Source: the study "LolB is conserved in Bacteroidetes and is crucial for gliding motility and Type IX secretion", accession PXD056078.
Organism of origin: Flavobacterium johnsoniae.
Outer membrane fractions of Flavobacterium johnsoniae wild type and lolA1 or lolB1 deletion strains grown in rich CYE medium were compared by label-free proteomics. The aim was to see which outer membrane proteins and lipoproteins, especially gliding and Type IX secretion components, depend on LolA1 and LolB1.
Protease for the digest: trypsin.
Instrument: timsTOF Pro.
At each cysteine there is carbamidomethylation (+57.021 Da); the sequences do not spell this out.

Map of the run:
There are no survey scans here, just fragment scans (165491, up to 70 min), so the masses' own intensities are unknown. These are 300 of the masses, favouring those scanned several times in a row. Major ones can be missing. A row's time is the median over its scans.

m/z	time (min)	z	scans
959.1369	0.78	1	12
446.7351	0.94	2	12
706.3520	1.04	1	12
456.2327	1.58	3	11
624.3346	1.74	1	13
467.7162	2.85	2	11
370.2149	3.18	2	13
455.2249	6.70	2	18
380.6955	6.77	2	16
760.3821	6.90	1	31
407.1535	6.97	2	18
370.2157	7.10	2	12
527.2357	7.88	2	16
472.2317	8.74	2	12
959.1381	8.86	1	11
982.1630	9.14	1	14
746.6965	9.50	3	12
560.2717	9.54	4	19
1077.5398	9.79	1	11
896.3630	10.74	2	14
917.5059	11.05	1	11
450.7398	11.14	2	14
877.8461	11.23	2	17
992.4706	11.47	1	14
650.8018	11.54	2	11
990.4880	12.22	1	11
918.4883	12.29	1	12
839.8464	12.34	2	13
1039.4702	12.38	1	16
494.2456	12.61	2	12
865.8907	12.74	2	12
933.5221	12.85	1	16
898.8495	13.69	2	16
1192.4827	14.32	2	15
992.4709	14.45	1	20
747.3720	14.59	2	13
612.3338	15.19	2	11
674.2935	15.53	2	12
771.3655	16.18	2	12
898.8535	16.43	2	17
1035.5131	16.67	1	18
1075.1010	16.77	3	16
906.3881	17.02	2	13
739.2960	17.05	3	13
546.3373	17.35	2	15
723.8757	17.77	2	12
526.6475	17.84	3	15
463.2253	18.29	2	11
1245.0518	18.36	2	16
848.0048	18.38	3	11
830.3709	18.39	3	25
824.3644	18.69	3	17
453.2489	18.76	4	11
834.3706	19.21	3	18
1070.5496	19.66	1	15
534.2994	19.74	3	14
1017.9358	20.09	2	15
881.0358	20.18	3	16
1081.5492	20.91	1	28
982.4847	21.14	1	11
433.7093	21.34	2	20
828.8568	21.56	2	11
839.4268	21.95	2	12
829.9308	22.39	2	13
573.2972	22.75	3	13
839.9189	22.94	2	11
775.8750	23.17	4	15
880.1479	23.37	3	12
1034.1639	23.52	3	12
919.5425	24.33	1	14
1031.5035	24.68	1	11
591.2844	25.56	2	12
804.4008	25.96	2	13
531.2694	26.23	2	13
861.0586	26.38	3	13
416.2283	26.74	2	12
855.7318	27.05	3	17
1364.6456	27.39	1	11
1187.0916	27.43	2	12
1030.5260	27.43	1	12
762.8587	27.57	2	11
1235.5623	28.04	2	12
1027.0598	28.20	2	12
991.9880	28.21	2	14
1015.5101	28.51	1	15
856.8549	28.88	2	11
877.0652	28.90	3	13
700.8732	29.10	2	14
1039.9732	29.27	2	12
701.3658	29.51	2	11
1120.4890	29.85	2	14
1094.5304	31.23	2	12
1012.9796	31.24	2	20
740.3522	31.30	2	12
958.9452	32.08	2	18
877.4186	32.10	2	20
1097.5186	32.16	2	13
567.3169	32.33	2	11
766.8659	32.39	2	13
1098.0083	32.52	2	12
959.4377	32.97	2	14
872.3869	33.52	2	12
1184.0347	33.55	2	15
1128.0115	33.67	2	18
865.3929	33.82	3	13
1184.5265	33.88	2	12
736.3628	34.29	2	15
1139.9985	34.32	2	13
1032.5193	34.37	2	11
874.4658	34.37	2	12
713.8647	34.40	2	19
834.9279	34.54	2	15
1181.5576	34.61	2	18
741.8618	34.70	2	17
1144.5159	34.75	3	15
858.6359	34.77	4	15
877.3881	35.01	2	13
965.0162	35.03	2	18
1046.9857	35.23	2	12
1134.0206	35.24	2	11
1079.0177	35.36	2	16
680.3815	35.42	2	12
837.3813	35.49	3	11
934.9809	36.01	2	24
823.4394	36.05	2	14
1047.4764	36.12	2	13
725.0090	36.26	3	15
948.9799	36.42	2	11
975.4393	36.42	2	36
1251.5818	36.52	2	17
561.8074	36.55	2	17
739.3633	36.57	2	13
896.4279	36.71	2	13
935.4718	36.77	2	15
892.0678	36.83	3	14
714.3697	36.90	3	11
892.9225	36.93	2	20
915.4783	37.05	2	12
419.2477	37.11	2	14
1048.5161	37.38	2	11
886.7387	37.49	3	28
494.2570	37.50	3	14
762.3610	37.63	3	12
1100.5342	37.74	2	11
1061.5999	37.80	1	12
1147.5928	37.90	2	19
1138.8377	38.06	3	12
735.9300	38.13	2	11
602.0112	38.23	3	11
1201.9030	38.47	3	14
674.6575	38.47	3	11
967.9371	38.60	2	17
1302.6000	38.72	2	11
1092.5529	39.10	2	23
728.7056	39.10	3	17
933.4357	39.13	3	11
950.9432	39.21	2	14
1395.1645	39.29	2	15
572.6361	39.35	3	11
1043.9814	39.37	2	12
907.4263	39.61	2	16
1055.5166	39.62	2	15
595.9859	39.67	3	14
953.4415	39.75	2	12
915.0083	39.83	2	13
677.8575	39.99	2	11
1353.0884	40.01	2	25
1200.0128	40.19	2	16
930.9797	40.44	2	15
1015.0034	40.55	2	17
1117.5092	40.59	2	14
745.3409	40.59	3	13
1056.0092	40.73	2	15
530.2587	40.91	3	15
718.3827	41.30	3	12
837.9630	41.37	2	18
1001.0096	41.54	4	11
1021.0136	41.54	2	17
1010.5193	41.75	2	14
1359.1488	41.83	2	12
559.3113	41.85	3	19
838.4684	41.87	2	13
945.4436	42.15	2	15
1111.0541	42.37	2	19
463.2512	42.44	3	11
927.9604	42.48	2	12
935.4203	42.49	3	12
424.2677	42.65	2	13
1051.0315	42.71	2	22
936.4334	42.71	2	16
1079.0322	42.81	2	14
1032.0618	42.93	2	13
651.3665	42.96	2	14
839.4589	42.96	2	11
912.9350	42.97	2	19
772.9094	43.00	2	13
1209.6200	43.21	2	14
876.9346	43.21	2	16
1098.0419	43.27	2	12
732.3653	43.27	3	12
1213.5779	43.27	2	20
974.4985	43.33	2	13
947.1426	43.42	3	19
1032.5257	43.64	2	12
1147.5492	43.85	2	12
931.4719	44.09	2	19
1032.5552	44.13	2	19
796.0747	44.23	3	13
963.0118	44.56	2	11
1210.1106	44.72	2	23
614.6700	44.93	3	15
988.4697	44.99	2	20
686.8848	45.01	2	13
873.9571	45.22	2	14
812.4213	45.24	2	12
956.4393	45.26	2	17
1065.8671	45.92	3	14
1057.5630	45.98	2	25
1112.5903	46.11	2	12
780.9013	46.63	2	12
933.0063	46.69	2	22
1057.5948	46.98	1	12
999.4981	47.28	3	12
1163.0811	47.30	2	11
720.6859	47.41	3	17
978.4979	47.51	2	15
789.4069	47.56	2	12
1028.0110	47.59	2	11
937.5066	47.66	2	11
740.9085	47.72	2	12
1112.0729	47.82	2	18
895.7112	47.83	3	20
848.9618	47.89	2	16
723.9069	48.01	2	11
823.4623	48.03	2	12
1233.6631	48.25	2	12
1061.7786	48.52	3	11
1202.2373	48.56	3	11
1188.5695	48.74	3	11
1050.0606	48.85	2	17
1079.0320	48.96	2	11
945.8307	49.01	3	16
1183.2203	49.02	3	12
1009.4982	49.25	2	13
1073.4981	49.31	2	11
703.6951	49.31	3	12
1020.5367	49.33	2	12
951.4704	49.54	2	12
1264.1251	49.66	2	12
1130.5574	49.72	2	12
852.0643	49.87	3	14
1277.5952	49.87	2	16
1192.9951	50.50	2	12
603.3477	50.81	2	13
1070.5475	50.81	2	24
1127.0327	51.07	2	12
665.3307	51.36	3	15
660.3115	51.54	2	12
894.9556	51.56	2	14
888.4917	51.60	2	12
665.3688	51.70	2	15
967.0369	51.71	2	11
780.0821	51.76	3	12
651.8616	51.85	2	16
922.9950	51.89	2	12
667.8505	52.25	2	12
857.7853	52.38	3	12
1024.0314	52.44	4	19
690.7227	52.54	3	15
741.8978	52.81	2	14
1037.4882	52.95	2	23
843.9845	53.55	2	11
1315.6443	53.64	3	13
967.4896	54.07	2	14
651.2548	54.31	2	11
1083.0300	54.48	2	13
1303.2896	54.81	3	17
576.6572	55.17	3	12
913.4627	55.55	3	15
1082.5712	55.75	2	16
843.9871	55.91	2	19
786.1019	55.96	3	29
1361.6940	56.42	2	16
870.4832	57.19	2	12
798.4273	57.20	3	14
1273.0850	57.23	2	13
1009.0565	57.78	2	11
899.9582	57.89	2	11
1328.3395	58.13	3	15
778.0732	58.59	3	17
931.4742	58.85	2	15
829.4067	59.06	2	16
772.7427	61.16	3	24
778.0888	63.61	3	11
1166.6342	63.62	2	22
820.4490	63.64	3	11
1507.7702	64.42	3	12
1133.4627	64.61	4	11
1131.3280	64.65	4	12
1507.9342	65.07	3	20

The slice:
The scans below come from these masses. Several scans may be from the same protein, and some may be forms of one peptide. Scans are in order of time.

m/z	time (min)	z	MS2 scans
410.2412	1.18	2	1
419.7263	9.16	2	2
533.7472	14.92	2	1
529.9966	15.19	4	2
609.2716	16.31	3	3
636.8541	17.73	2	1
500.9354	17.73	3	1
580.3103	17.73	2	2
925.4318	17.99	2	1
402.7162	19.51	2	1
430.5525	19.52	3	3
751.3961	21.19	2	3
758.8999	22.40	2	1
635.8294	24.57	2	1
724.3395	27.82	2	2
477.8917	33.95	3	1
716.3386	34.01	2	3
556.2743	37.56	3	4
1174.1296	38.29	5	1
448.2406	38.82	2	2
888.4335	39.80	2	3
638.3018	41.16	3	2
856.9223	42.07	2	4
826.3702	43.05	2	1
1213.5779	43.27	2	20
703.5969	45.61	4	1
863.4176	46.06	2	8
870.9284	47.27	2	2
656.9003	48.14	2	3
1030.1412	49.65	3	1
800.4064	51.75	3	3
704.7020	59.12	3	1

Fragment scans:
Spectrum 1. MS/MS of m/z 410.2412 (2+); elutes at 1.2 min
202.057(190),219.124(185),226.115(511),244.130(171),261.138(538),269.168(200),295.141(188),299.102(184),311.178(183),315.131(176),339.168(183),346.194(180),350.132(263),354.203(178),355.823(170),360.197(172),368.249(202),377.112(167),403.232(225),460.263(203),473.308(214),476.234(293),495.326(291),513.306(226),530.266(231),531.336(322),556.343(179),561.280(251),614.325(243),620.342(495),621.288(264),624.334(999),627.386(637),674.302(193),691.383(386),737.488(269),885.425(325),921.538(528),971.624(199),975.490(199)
ID: KAM[+15.9949]LVNK
Chance of being right: 90%
Fragment matches:
* 473.31 = y4
* 620.34 = y5
* 691.38 = y6
* 346.19 = y6++
* 460.26 = b4
* 244.13 = y2-NH3
* 556.34 = y5-CH4SO
* 627.39 = y6-CH4SO
* 495.33 = b5-CH4SO

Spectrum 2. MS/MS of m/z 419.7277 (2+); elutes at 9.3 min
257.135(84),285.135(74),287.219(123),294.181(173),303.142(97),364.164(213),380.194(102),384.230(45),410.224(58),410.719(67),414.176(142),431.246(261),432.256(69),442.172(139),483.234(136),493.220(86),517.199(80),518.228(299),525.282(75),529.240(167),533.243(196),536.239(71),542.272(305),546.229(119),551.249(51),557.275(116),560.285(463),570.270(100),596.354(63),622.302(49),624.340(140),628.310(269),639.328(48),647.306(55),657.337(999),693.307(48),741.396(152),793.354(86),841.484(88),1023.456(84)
ID: unassigned

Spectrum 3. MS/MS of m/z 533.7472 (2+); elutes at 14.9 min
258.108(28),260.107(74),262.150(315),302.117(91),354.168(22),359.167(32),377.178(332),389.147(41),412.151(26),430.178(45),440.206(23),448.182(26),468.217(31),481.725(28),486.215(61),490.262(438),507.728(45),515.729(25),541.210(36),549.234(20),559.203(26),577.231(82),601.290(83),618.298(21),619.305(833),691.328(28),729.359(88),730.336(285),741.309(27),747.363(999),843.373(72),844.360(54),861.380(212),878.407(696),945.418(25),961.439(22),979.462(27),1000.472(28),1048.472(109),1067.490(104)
ID: AENDFLDSR
Chance of being right: 90%
Fragment matches:
* 262.15 = y2
* 377.18 = y3
* 490.26 = y4
* 577.23 = b5
* 359.17 = y3-H2O
* 412.15 = b4-H2O
* 549.23 = a5

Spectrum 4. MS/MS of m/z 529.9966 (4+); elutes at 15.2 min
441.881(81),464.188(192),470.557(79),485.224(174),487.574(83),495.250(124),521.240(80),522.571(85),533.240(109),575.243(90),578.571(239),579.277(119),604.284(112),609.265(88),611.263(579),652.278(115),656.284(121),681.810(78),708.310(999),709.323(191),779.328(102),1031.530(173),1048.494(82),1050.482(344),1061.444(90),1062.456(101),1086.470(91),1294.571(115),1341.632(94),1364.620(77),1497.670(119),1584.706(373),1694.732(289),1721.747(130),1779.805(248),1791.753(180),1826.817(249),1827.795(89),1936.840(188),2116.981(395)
ID: YKNQSGQHLEHSPFCER
Chance of being right: 90%
Fragment matches:
* 464.19 = y3
* 611.26 = y4
* 708.31 = y5
* 1061.44 = y8
* 609.27 = y15+++
* 470.56 = b12+++
* 1294.57 = y10-NH3
* 1694.73 = y14-NH3
* 1936.84 = y16-NH3
* 604.28 = b5-NH3
* 1062.46 = y8 13C

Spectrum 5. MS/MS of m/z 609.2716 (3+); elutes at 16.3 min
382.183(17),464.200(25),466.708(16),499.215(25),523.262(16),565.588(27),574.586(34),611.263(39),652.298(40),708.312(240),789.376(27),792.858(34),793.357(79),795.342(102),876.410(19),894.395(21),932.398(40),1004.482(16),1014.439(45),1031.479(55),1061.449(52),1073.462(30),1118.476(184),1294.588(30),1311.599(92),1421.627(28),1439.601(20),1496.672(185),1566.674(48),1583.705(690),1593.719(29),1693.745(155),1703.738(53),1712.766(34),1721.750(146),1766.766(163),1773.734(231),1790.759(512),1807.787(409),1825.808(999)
Against scan 4, the neutral mass is about 291.16 Da lighter. Recurring here: that scan's y3, y4, y5 and y8.
ID: NQSGQHLEHSPFCER
Chance of being right: 99%
Fragment matches:
* 464.20 = y3
* 611.26 = y4
* 708.31 = y5
* 795.34 = y6
* 932.40 = y7
* 466.71 = y7++
* 1061.45 = y8
* 1311.60 = y10
* 1496.67 = y12
* 1583.71 = y13
* 894.40 = b8
* 1031.48 = b9
* 1118.48 = b10
* 1294.59 = y10-NH3
* 1421.63 = y11-H2O
* 1566.67 = y13-NH3
* 1693.75 = y14-H2O
* 876.41 = b8-H2O
* 1014.44 = b9-NH3
* 1825.81 = p

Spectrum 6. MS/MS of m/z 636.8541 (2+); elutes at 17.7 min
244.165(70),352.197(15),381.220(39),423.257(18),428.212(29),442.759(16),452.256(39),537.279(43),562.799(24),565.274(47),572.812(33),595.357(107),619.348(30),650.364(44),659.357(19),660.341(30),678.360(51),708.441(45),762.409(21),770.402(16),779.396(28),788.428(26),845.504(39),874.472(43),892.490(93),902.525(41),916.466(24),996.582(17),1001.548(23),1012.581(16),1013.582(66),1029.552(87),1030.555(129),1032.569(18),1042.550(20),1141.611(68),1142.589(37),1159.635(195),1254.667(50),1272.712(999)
ID: IEQGHITLHPK
Chance of being right: 99%
Fragment matches:
* 244.17 = y2
* 381.22 = y3
* 595.36 = y5
* 708.44 = y6
* 845.50 = y7
* 423.26 = y7++
* 902.53 = y8
* 1159.64 = y10
* 428.21 = b4
* 565.27 = b5
* 678.36 = b6
* 779.40 = b7
* 892.49 = b8
* 1029.55 = b9
* 442.76 = y8-H2O++
* 1012.58 = y9-H2O
* 1141.61 = y10-H2O
* 1142.59 = y10-NH3
* 660.34 = b6-H2O
* 874.47 = b8-H2O
* 537.28 = a5
* 650.36 = a6
* 1001.55 = a9
* 1272.71 = p
* 352.20 = int. HIT

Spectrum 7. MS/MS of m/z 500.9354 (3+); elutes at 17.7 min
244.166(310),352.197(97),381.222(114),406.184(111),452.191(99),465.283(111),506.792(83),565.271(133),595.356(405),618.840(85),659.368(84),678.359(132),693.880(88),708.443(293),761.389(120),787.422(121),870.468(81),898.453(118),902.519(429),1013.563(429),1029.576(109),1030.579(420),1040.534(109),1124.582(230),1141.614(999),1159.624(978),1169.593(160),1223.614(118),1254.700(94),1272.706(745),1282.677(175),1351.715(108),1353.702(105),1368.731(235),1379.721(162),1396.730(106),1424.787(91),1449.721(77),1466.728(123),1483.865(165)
Against scan 6, the neutral mass is about 228.09 Da heavier. Recurring here: scan 6's y2, y3, y5, y6, y8 and y10.
ID: NNIEQGHITLHPK
Chance of being right: 99%
Fragment matches:
* 244.17 = y2
* 381.22 = y3
* 595.36 = y5
* 708.44 = y6
* 902.52 = y8
* 1030.58 = y9
* 1159.62 = y10
* 1272.71 = y11
* 693.88 = y12++
* 1013.56 = y9-NH3
* 506.79 = y9-H2O++
* 1141.61 = y10-H2O
* 1254.70 = y11-H2O
* 1368.73 = y12-H2O
* 352.20 = int. HIT
* 452.19 = int. EQGH
* 465.28 = int. HITL

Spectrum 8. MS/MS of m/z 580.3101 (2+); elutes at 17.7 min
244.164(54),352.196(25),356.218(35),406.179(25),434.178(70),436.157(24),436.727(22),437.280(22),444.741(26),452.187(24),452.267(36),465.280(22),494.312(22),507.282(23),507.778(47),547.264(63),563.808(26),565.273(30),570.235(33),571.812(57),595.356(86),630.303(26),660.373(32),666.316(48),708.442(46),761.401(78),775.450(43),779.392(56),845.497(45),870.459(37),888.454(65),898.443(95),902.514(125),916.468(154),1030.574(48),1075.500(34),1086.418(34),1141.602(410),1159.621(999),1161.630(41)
Relative to scan 6, the neutral mass is about 113.09 Da lighter. Recurring here: that scan's y2, y5, y6, y7 and y8. Moved by the same mass: scan 6's b5 to 452.19 (b4 here), b6 to 565.27 (b5 here), b7 to 666.32 (b6 here), b8 to 779.39 (b7 here), b9 to 916.47 (b8 here).
ID: EQGHITLHPK
Chance of being right: 99%
Fragment matches:
* 244.16 = y2
* 494.31 = y4
* 595.36 = y5
* 708.44 = y6
* 845.50 = y7
* 902.51 = y8
* 1030.57 = y9
* 452.19 = b4
* 565.27 = b5
* 666.32 = b6
* 779.39 = b7
* 916.47 = b8
* 507.28 = y9-NH3++
* 434.18 = b4-H2O
* 547.26 = b5-H2O
* 761.40 = b7-H2O
* 898.44 = b8-H2O
* 571.81 = p-NH3++
* 1159.62 = p
* 352.20 = int. HIT
* 465.28 = int. HITL

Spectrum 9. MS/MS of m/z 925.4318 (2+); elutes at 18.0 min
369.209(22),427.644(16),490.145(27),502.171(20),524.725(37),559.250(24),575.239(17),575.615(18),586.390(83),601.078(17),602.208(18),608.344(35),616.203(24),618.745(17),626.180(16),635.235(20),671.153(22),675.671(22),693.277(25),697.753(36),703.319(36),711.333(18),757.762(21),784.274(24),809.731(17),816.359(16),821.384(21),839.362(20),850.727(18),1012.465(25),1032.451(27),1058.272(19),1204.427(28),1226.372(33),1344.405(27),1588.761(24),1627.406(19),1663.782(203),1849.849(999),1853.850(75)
ID: unknown

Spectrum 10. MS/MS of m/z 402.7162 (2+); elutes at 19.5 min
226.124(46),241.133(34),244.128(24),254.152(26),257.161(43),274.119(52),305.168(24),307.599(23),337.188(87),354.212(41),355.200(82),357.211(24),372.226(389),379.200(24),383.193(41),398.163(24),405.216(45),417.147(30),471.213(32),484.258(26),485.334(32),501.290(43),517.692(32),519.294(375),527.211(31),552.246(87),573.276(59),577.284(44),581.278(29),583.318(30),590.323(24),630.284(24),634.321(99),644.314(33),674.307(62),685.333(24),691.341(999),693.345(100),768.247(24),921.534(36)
ID: LGDFPQK
Chance of being right: 99%
Fragment matches:
* 372.23 = y3
* 519.29 = y4
* 634.32 = y5
* 691.34 = y6
* 257.16 = y2-H2O
* 354.21 = y3-H2O
* 355.20 = y3-NH3
* 674.31 = y6-NH3

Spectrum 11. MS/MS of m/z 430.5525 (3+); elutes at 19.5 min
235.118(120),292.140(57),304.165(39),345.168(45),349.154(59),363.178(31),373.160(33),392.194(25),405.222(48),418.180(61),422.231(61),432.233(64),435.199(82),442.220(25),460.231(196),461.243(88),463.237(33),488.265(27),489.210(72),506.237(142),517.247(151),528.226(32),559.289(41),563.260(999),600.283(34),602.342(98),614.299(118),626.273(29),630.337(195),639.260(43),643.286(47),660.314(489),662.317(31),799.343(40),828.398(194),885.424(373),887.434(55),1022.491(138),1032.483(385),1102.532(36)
ID: GIPHGPAPGAMER
Chance of being right: 99%
Fragment matches:
* 304.17 = y2
* 435.20 = y3
* 506.24 = y4
* 563.26 = y5
* 660.31 = y6
* 828.40 = y8
* 885.42 = y9
* 1022.49 = y10
* 405.22 = b4
* 559.29 = b6
* 630.34 = b7
* 418.18 = y3-NH3
* 489.21 = y4-NH3
* 643.29 = y6-NH3
* 602.34 = a7
* 235.12 = int. PH
* 292.14 = int. PHG
* 363.18 = int. HGPA
* 460.23 = int. PHGPA

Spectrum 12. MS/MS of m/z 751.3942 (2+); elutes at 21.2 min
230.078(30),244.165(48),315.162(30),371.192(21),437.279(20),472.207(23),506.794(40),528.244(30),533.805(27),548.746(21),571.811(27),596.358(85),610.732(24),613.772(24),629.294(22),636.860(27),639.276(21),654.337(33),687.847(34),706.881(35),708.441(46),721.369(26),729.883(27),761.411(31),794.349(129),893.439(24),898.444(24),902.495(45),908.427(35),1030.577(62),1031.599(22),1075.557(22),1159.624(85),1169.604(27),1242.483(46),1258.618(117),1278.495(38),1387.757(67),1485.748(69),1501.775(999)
Against scan 7, this peptide measures about 0.99 Da heavier. The peaks in common include that scan's y2, y6, y9 and y10.
ID: NN[+0.9840]IEQGHITLHPK
Chance of being right: 60%
Competing matches: N[+0.9840]NIEQGHITLHPK, probability 40%
The site of the modification is ambiguous.
Fragment matches for the first candidate:
* 244.17 = y2
* 708.44 = y6
* 1030.58 = y9
* 1159.62 = y10
* 636.86 = y11++
* 1387.76 = y12
* 230.08 = b2
* 472.21 = b4
* 794.35 = b7
* 1258.62 = b11
* 506.79 = y9-H2O++
* 571.81 = y10-NH3++
* 639.28 = b6-H2O
* 315.16 = a3
* 1501.78 = p
* 371.19 = int. IEQ

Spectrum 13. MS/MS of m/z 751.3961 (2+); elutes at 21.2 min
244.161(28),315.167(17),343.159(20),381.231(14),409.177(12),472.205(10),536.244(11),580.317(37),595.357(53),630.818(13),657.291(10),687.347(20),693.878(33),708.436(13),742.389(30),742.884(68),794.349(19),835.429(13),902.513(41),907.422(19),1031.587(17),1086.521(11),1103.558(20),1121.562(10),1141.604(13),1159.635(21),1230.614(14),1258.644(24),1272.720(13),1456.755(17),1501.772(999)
Compared with scan 7, the neutral mass is about 0.99 Da heavier. Shared peaks include that scan's y2, y3, y5, y6, y8, y10, y11 and y12++.
ID: N[+0.9840]NIEQGHITLHPK
Chance of being right: 95%
Fragment matches:
* 244.16 = y2
* 381.23 = y3
* 595.36 = y5
* 708.44 = y6
* 902.51 = y8
* 1159.64 = y10
* 580.32 = y10++
* 1272.72 = y11
* 693.88 = y12++
* 343.16 = b3
* 472.21 = b4
* 657.29 = b6
* 794.35 = b7
* 907.42 = b8
* 1121.56 = b10
* 1141.60 = y10-H2O
* 1103.56 = b10-H2O
* 315.17 = a3
* 742.39 = p-H2O++
* 742.88 = p-NH3++
* 1501.77 = p

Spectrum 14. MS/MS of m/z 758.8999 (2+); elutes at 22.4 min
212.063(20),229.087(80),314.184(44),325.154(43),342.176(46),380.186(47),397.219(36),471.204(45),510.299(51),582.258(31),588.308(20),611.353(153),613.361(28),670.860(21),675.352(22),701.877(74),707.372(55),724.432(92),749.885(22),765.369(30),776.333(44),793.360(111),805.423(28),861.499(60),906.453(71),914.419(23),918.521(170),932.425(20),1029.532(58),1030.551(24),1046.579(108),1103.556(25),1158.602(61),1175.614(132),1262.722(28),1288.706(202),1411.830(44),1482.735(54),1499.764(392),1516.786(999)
Compared with scan 7, this peptide measures about 16.00 Da heavier. Moved by the same mass: scan 7's y3 to 397.22, y5 to 611.35, y6 to 724.43, y8 to 918.52, y9 to 1046.58.
ID: NNIEQGHITLH[+15.9949]PK
Chance of being right: 65%
Competing matches: NNIEQGHITLHP[+15.9949]K, probability 5%; anything else, probability 30%
The site of the modification is ambiguous.
Fragment matches for the first candidate:
* 397.22 = y3
* 510.30 = y4
* 611.35 = y5
* 724.43 = y6
* 861.50 = y7
* 918.52 = y8
* 1046.58 = y9
* 1175.61 = y10
* 588.31 = y10++
* 1288.71 = y11
* 701.88 = y12++
* 342.18 = b3
* 793.36 = b7
* 906.45 = b8
* 380.19 = y3-NH3
* 1029.53 = y9-NH3
* 1158.60 = y10-NH3
* 212.06 = b2-NH3
* 325.15 = b3-NH3
* 582.26 = b5-NH3
* 776.33 = b7-NH3
* 1103.56 = b10-NH3
* 314.18 = a3
* 765.37 = a7
* 749.89 = p-H2O++
* 1516.79 = p

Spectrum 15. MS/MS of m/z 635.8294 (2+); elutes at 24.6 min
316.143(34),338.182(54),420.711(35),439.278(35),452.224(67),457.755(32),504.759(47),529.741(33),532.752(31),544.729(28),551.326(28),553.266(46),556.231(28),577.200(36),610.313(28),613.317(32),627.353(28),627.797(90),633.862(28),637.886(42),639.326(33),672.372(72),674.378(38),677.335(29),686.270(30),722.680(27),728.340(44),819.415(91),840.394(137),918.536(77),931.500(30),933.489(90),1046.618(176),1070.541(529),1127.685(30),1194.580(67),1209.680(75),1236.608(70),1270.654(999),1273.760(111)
ID: SIHNFEPITGR
Chance of being right: 98%
Fragment matches:
* 672.37 = y6
* 933.49 = y8
* 1070.54 = y9
* 338.18 = b3
* 452.22 = b4
* 728.34 = b6
* 1270.65 = p

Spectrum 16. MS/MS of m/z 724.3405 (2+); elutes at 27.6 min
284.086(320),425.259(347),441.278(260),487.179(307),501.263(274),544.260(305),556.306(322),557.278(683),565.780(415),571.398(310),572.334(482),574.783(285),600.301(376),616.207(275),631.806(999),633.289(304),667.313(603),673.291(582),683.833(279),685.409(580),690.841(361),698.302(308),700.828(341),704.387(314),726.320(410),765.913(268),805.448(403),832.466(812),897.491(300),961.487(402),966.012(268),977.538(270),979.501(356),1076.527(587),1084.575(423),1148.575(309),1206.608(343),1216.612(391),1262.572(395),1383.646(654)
ID: NADADEM[+15.9949]LFIHR
Chance of being right: 99%
Fragment matches:
* 425.26 = y3
* 572.33 = y4
* 685.41 = y5
* 832.47 = y6
* 961.49 = y7
* 1076.53 = y8
* 1262.57 = y10
* 631.81 = y10++
* 667.31 = y11++
* 487.18 = b5
* 897.49 = y7-CH4SO
* 284.09 = b3-NH3

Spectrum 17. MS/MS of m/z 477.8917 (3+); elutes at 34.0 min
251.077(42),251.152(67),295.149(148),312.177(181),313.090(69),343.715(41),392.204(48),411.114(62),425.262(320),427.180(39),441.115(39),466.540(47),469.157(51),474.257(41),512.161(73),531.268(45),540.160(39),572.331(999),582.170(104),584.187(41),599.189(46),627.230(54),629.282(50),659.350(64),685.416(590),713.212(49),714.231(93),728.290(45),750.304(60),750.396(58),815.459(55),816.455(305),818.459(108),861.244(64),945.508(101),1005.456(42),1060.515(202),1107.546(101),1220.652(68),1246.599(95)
Against scan 16, the neutral mass is about 16.01 Da lighter. Recurring here: that scan's y3, y4 and y5. Shifted by that mass: that scan's y6 to 816.46, y8 to 1060.52.
ID: NADADEMLFIHR
Chance of being right: 99%
Fragment matches:
* 312.18 = y2
* 425.26 = y3
* 572.33 = y4
* 685.42 = y5
* 816.46 = y6
* 945.51 = y7
* 1060.52 = y8
* 1246.60 = y10
* 629.28 = b11++
* 295.15 = y2-NH3
* 599.19 = b6-NH3
* 251.15 = int. IH

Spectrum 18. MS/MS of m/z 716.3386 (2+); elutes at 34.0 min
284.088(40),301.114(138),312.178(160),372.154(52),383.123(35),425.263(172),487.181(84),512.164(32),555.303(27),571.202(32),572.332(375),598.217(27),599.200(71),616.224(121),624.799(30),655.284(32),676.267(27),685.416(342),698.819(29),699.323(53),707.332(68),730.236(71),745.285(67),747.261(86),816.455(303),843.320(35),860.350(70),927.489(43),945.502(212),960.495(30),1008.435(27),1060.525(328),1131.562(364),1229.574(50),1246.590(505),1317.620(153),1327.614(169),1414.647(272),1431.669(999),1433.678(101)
Same neutral mass as scan 17, in a different charge state and at about the same time. Recurring here: scan 17's y2, y3, y4, y5, y6, y7, y8 and y10.
ID: NADADEMLFIHR
Chance of being right: 99%
Fragment matches:
* 312.18 = y2
* 425.26 = y3
* 572.33 = y4
* 685.42 = y5
* 816.46 = y6
* 945.50 = y7
* 1060.53 = y8
* 1131.56 = y9
* 1246.59 = y10
* 1317.62 = y11
* 301.11 = b3
* 372.15 = b4
* 487.18 = b5
* 616.22 = b6
* 747.26 = b7
* 860.35 = b8
* 555.30 = y4-NH3
* 927.49 = y7-H2O
* 1229.57 = y10-NH3
* 284.09 = b3-NH3
* 598.22 = b6-H2O
* 599.20 = b6-NH3
* 730.24 = b7-NH3
* 843.32 = b8-NH3
* 707.33 = p-H2O++
* 1431.67 = p

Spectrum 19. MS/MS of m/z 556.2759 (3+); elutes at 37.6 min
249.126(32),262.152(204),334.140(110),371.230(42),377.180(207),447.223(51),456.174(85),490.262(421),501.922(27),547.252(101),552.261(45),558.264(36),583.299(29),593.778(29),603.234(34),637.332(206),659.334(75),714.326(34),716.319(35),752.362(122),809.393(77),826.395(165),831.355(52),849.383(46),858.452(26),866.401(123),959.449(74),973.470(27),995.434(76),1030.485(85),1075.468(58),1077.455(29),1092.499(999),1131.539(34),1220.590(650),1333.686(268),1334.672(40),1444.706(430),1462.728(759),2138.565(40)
ID: GFELKPENDFLDSR
Chance of being right: 99%
Fragment matches:
* 262.15 = y2
* 377.18 = y3
* 490.26 = y4
* 637.33 = y5
* 752.36 = y6
* 866.40 = y7
* 995.43 = y8
* 1092.50 = y9
* 1220.59 = y10
* 1333.69 = y11
* 1462.73 = y12
* 334.14 = b3
* 447.22 = b4
* 1030.49 = b9
* 849.38 = y7-NH3
* 1075.47 = y9-NH3
* 1444.71 = y12-H2O
* 371.23 = int. ELK
* 456.17 = int. PEND

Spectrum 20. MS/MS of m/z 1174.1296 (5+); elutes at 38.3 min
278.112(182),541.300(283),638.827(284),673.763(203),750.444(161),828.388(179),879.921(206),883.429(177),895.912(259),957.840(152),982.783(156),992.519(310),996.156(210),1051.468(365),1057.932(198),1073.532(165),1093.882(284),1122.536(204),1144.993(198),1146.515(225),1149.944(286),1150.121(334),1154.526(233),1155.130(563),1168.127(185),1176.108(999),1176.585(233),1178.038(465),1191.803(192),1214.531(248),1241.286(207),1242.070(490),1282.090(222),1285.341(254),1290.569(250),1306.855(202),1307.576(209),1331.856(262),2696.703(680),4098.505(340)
ID: no confident match

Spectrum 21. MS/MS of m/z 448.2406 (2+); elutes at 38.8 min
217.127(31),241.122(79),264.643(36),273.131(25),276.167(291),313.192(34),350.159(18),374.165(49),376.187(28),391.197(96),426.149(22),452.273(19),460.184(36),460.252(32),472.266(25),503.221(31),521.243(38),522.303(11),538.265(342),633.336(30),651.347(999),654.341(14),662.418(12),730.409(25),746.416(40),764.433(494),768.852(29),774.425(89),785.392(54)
ID: MLLFDTR
Chance of being right: 99%
Fragment matches:
* 276.17 = y2
* 391.20 = y3
* 538.27 = y4
* 651.35 = y5
* 764.43 = y6
* 374.17 = y3-NH3
* 521.24 = y4-NH3
* 633.34 = y5-H2O
* 746.42 = y6-H2O
* 376.19 = int. LFD

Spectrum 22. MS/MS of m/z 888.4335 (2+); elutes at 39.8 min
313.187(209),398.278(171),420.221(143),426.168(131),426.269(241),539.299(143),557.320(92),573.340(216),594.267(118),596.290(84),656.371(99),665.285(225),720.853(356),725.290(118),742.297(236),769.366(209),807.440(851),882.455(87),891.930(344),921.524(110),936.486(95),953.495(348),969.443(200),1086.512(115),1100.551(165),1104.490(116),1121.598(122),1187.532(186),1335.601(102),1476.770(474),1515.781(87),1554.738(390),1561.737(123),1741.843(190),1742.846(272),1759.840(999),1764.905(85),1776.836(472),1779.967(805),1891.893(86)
ID: DFYTQSNIPTASYLR
Chance of being right: 90%
Fragment matches:
* 807.44 = y7
* 1121.60 = y10
* 426.17 = b3
* 969.44 = b8
* 725.29 = b6-NH3

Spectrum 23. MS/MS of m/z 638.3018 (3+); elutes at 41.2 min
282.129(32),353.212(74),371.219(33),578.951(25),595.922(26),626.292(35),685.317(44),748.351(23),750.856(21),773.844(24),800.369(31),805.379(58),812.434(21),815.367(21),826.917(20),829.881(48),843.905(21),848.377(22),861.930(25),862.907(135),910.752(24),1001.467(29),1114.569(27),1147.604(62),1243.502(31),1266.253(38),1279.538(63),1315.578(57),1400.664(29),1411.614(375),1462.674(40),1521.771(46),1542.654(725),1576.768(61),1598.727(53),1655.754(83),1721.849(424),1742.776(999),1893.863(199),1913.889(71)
ID: GISIMPAHYEEKEFFD
Chance of being right: 90%
Fragment matches:
* 685.32 = y5
* 1411.61 = y11
* 1542.65 = y12
* 1655.75 = y13
* 1742.78 = y14
* 353.21 = b4-H2O

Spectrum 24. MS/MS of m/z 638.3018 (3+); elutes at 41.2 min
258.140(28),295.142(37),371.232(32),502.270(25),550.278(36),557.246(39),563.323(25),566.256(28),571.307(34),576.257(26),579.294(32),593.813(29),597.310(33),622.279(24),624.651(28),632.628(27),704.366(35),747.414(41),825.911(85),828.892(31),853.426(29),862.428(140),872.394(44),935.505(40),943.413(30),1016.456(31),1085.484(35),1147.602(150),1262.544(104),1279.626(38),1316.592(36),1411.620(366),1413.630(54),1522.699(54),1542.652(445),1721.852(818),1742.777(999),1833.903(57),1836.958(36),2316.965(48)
The same precursor as scan 23 and at about the same time. The peaks in common include that scan's y11, y12 and y14.
ID: GISIMPAHYEEKEFFD
Chance of being right: 90%
Fragment matches:
* 943.41 = y7
* 622.28 = y9++
* 1411.62 = y11
* 1542.65 = y12
* 1742.78 = y14
* 258.14 = b3
* 371.23 = b4
* 502.27 = b5
* 632.63 = p-NH3+++

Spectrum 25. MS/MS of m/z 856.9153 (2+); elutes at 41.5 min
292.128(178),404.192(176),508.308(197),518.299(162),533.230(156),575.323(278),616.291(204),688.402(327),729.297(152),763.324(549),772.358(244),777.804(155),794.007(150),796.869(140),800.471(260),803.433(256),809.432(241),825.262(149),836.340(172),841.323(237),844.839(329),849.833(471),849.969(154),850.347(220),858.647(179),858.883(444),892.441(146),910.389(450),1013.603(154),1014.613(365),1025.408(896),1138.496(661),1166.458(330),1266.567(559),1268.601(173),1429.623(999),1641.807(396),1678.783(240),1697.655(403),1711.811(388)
ID: GIIYQIDFETEDNR
Chance of being right: 99%
Fragment matches:
* 404.19 = y3
* 533.23 = y4
* 763.32 = y6
* 910.39 = y7
* 1025.41 = y8
* 1138.50 = y9
* 1266.57 = y10
* 1429.62 = y11
* 575.32 = b5
* 688.40 = b6
* 803.43 = b7
* 292.13 = int. YQ
* 518.30 = int. IIYQ

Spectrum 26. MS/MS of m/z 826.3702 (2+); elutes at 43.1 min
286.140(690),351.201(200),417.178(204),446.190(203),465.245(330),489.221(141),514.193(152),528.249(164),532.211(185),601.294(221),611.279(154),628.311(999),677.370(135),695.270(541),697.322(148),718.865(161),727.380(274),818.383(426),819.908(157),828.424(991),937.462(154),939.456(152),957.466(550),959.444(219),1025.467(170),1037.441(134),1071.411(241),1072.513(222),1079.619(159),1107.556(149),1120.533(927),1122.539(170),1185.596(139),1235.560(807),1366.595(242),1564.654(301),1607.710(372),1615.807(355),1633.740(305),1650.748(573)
ID: GDLMDYETVYNFGK
Chance of being right: 99%
Fragment matches:
* 351.20 = y3
* 465.25 = y4
* 628.31 = y5
* 727.38 = y6
* 828.42 = y7
* 957.47 = y8
* 1120.53 = y9
* 1235.56 = y10
* 1366.60 = y11
* 286.14 = b3
* 417.18 = b4
* 532.21 = b5
* 695.27 = b6
* 611.28 = y5-NH3
* 939.46 = y8-H2O
* 514.19 = b5-H2O

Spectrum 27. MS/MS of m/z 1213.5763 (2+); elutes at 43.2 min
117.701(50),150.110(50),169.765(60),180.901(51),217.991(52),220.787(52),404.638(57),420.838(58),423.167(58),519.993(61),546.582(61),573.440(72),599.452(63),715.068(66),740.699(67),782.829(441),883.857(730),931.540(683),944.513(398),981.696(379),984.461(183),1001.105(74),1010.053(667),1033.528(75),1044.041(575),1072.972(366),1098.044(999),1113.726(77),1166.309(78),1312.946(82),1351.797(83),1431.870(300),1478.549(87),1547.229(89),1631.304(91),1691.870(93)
ID: none found

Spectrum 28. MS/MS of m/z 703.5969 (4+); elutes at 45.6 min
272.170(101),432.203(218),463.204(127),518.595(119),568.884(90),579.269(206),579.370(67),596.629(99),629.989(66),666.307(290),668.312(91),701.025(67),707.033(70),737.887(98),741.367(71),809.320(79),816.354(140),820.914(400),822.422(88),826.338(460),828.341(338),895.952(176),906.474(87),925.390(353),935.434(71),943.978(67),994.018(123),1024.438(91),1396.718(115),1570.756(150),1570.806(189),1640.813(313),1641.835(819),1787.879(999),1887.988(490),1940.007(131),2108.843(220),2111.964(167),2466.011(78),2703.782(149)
ID: VHQPPPVHQTFETAAFVVCSFCPR
Chance of being right: 90%
Fragment matches:
* 272.17 = y2
* 432.20 = y3
* 579.27 = y4
* 666.31 = y5
* 826.34 = y6
* 925.39 = y7
* 463.20 = y7++
* 1640.81 = b15
* 820.91 = b15++
* 1787.88 = b16
* 596.63 = b16+++
* 943.98 = b17++
* 809.32 = y6-NH3
* 741.37 = b13-NH3++

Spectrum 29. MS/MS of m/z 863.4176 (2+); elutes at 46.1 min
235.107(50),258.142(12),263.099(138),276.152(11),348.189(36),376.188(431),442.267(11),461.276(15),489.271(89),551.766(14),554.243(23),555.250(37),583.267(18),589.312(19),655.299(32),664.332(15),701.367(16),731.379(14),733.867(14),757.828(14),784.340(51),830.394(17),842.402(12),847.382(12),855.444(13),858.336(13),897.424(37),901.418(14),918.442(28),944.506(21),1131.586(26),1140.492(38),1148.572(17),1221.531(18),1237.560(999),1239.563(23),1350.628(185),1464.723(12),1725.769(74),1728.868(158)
ID: DFILPNELETYDEK
Chance of being right: 99%
Fragment matches:
* 276.15 = y2
* 554.24 = y4
* 655.30 = y5
* 784.34 = y6
* 897.42 = y7
* 1140.49 = y9
* 1237.56 = y10
* 1350.63 = y11
* 263.10 = b2
* 376.19 = b3
* 489.27 = b4
* 258.14 = y2-H2O
* 235.11 = a2
* 348.19 = a3
* 461.28 = a4

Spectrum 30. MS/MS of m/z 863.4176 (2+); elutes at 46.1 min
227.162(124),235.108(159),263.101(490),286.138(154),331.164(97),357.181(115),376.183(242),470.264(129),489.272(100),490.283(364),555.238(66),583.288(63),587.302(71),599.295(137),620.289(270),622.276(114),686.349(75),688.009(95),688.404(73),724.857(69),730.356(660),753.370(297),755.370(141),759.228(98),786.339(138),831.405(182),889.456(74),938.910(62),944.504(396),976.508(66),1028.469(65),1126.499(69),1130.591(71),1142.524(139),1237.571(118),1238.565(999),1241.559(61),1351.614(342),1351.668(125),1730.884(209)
The same precursor as scan 29 and at about the same time. Shared peaks include that scan's b2, b3, b4 and y10.
ID: DFILPNELETYDEK
Chance of being right: 60%
Competing matches: anything else, probability 40%
Fragment matches:
* 1237.57 = y10
* 263.10 = b2
* 376.18 = b3
* 489.27 = b4
* 235.11 = a2

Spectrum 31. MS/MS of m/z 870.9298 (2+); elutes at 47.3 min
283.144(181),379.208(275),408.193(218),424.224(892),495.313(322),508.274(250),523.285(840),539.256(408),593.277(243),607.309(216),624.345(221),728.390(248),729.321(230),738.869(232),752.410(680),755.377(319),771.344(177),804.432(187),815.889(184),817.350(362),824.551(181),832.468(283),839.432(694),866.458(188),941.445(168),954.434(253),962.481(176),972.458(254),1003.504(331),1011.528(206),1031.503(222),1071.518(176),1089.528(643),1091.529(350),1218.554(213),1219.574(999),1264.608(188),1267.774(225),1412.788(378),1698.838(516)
ID: LFYVESYSPFYTPK
Chance of being right: 90%
Fragment matches:
* 508.27 = y4
* 752.41 = y6
* 839.43 = y7
* 1089.53 = y9
* 1218.55 = y10
* 424.22 = b3
* 523.29 = b4
* 1071.52 = y9-H2O
* 408.19 = int. PFY

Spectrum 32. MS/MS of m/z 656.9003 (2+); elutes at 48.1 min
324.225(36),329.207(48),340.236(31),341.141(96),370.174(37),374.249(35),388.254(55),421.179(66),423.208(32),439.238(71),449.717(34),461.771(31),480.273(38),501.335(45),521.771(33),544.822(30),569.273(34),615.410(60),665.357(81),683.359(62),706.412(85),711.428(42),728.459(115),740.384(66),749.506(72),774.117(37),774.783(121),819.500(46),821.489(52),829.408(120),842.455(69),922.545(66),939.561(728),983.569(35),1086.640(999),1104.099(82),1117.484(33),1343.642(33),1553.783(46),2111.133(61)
ID: IIFPNNLLLQK
Chance of being right: 99%
Fragment matches:
* 388.25 = y3
* 501.34 = y4
* 728.46 = y6
* 939.56 = y8
* 1086.64 = y9
* 374.25 = b3
* 711.43 = y6-NH3
* 922.55 = y8-NH3
* 461.77 = y8-NH3++

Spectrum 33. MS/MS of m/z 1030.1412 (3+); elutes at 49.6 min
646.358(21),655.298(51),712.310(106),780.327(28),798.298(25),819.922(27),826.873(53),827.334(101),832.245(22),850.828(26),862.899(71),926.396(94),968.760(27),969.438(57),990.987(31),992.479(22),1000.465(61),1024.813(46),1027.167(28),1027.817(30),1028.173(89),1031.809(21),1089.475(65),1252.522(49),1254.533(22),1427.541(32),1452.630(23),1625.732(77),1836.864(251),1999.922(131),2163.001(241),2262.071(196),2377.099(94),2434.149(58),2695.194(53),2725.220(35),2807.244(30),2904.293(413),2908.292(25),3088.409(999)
ID: AIPAPYNHSNIDSDEVLYYVDGDFMSR
Chance of being right: 90%
Fragment matches:
* 655.30 = y5
* 712.31 = y6
* 827.33 = y7
* 926.40 = y8
* 1089.48 = y9
* 1252.52 = y10
* 2807.24 = y24
* 2904.29 = y25
* 1452.63 = y25++
* 968.76 = y25+++
* 1836.86 = b17
* 1999.92 = b18
* 1000.47 = b18++
* 2163.00 = b19
* 2262.07 = b20
* 2377.10 = b21
* 2434.15 = b22
* 3088.41 = p

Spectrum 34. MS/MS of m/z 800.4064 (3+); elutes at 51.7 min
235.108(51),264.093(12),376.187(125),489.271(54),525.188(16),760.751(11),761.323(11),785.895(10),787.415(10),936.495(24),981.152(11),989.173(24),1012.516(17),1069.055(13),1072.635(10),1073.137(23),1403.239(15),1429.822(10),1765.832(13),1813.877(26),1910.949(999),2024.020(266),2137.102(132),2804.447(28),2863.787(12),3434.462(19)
Relative to scan 29, this peptide measures about 673.38 Da heavier. Recurring here: that scan's b3 and b4. Shifted by that mass: that scan's y9 to 1813.88 (y15 here), y10 to 1910.95 (y16 here), y11 to 2024.02 (y17 here).
ID: DFILPNELETYDEKGDFLIK
Chance of being right: 90%
Fragment matches:
* 785.90 = y13++
* 1813.88 = y15
* 1910.95 = y16
* 2024.02 = y17
* 1012.52 = y17++
* 2137.10 = y18
* 1069.06 = y18++
* 376.19 = b3
* 489.27 = b4
* 235.11 = a2

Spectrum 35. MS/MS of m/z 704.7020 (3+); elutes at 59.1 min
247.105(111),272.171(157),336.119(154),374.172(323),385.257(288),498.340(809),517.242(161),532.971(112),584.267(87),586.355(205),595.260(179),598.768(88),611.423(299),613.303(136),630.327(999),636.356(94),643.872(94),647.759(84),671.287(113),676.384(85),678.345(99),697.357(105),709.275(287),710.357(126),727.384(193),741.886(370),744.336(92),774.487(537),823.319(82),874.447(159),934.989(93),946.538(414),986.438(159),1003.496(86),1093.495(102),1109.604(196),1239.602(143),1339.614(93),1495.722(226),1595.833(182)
ID: TMLGNIPFEYGDYLIIPR
Chance of being right: 99%
Fragment matches:
* 272.17 = y2
* 385.26 = y3
* 498.34 = y4
* 611.42 = y5
* 774.49 = y6
* 946.54 = y8
* 1109.60 = y9
* 741.89 = y12++
* 1595.83 = y13
* 517.24 = b5
* 630.33 = b6
* 727.38 = b7
* 874.45 = b8
* 1003.50 = b9
* 613.30 = b6-NH3
* 710.36 = b7-NH3
* 336.12 = int. YGD
* 374.17 = int. PFE

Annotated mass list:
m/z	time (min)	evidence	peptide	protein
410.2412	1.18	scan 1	KAM[+15.9949]LVNK	Homogentisate 1,2-dioxygenase (A5FM05)
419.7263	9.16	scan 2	unassigned	-
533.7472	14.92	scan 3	AENDFLDSR	a variant or close relative of Homogentisate 1,2-dioxygenase (A5FM05)
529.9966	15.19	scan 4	YKNQSGQHLEHSPFCER	Homogentisate 1,2-dioxygenase (A5FM05)
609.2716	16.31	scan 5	NQSGQHLEHSPFCER	Homogentisate 1,2-dioxygenase (A5FM05)
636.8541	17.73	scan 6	IEQGHITLHPK	Homogentisate 1,2-dioxygenase (A5FM05)
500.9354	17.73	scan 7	NNIEQGHITLHPK	Homogentisate 1,2-dioxygenase (A5FM05)
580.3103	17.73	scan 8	EQGHITLHPK	Homogentisate 1,2-dioxygenase (A5FM05)
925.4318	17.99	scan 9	unassigned	-
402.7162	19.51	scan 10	LGDFPQK	Homogentisate 1,2-dioxygenase (A5FM05)
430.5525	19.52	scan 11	GIPHGPAPGAMER	Homogentisate 1,2-dioxygenase (A5FM05)
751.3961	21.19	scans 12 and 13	N[+0.9840]NIEQGHITLHPK	Homogentisate 1,2-dioxygenase (A5FM05)
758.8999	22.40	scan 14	NNIEQGHITLH[+15.9949]PK (uncertain)	Homogentisate 1,2-dioxygenase (A5FM05), if the peptide is right
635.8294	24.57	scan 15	SIHNFEPITGR	Homogentisate 1,2-dioxygenase (A5FM05)
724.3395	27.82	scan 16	NADADEM[+15.9949]LFIHR	Homogentisate 1,2-dioxygenase (A5FM05)
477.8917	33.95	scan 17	NADADEMLFIHR	Homogentisate 1,2-dioxygenase (A5FM05)
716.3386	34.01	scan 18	NADADEMLFIHR	Homogentisate 1,2-dioxygenase (A5FM05)
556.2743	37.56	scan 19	GFELKPENDFLDSR	Homogentisate 1,2-dioxygenase (A5FM05)
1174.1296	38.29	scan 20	unassigned	-
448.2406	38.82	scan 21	MLLFDTR	purK
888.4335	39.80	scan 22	DFYTQSNIPTASYLR	purK
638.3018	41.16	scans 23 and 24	GISIMPAHYEEKEFFD	Mechanosensitive ion channel (A0A1M5SJG5)
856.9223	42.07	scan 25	GIIYQIDFETEDNR	Homogentisate 1,2-dioxygenase (A5FM05)
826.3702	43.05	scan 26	GDLMDYETVYNFGK	purK
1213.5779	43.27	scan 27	unassigned	-
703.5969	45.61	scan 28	VHQPPPVHQTFETAAFVVCSFCPR	Homogentisate 1,2-dioxygenase (A5FM05)
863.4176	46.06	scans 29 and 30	DFILPNELETYDEK	Homogentisate 1,2-dioxygenase (A5FM05)
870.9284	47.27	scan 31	LFYVESYSPFYTPK	Homogentisate 1,2-dioxygenase (A5FM05)
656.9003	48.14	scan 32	IIFPNNLLLQK	Mechanosensitive ion channel (A0A1M5SJG5)
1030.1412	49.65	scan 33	AIPAPYNHSNIDSDEVLYYVDGDFMSR	Homogentisate 1,2-dioxygenase (A5FM05)
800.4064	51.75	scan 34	DFILPNELETYDEKGDFLIK	Homogentisate 1,2-dioxygenase (A5FM05)
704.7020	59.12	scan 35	TMLGNIPFEYGDYLIIPR	Homogentisate 1,2-dioxygenase (A5FM05)

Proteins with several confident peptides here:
- Scans 1, 3, 4, 5, 6, 7, 8, 10, 11, 12, 13, 15, 16, 17, 18, 19, 25, 28, 29, 31, 33, 34 and 35: 19 peptides of Homogentisate 1,2-dioxygenase (Fjoh_0728, A5FM05) or of its close relatives. Scans 14 and 30 may belong here too.
- Scans 21, 22 and 26: 3 peptides of N5-carboxyaminoimidazole ribonucleotide synthase (purK, A5FMW2). These scans cover residues 21-27, 54-67 and 112-126 of its 384 residues.
- Scans 23, 24 and 32: 2 peptides of Mechanosensitive ion channel (SAMN05444388_11026, A0A1M5SJG5). These scans cover residues 150-176 of its 176 residues.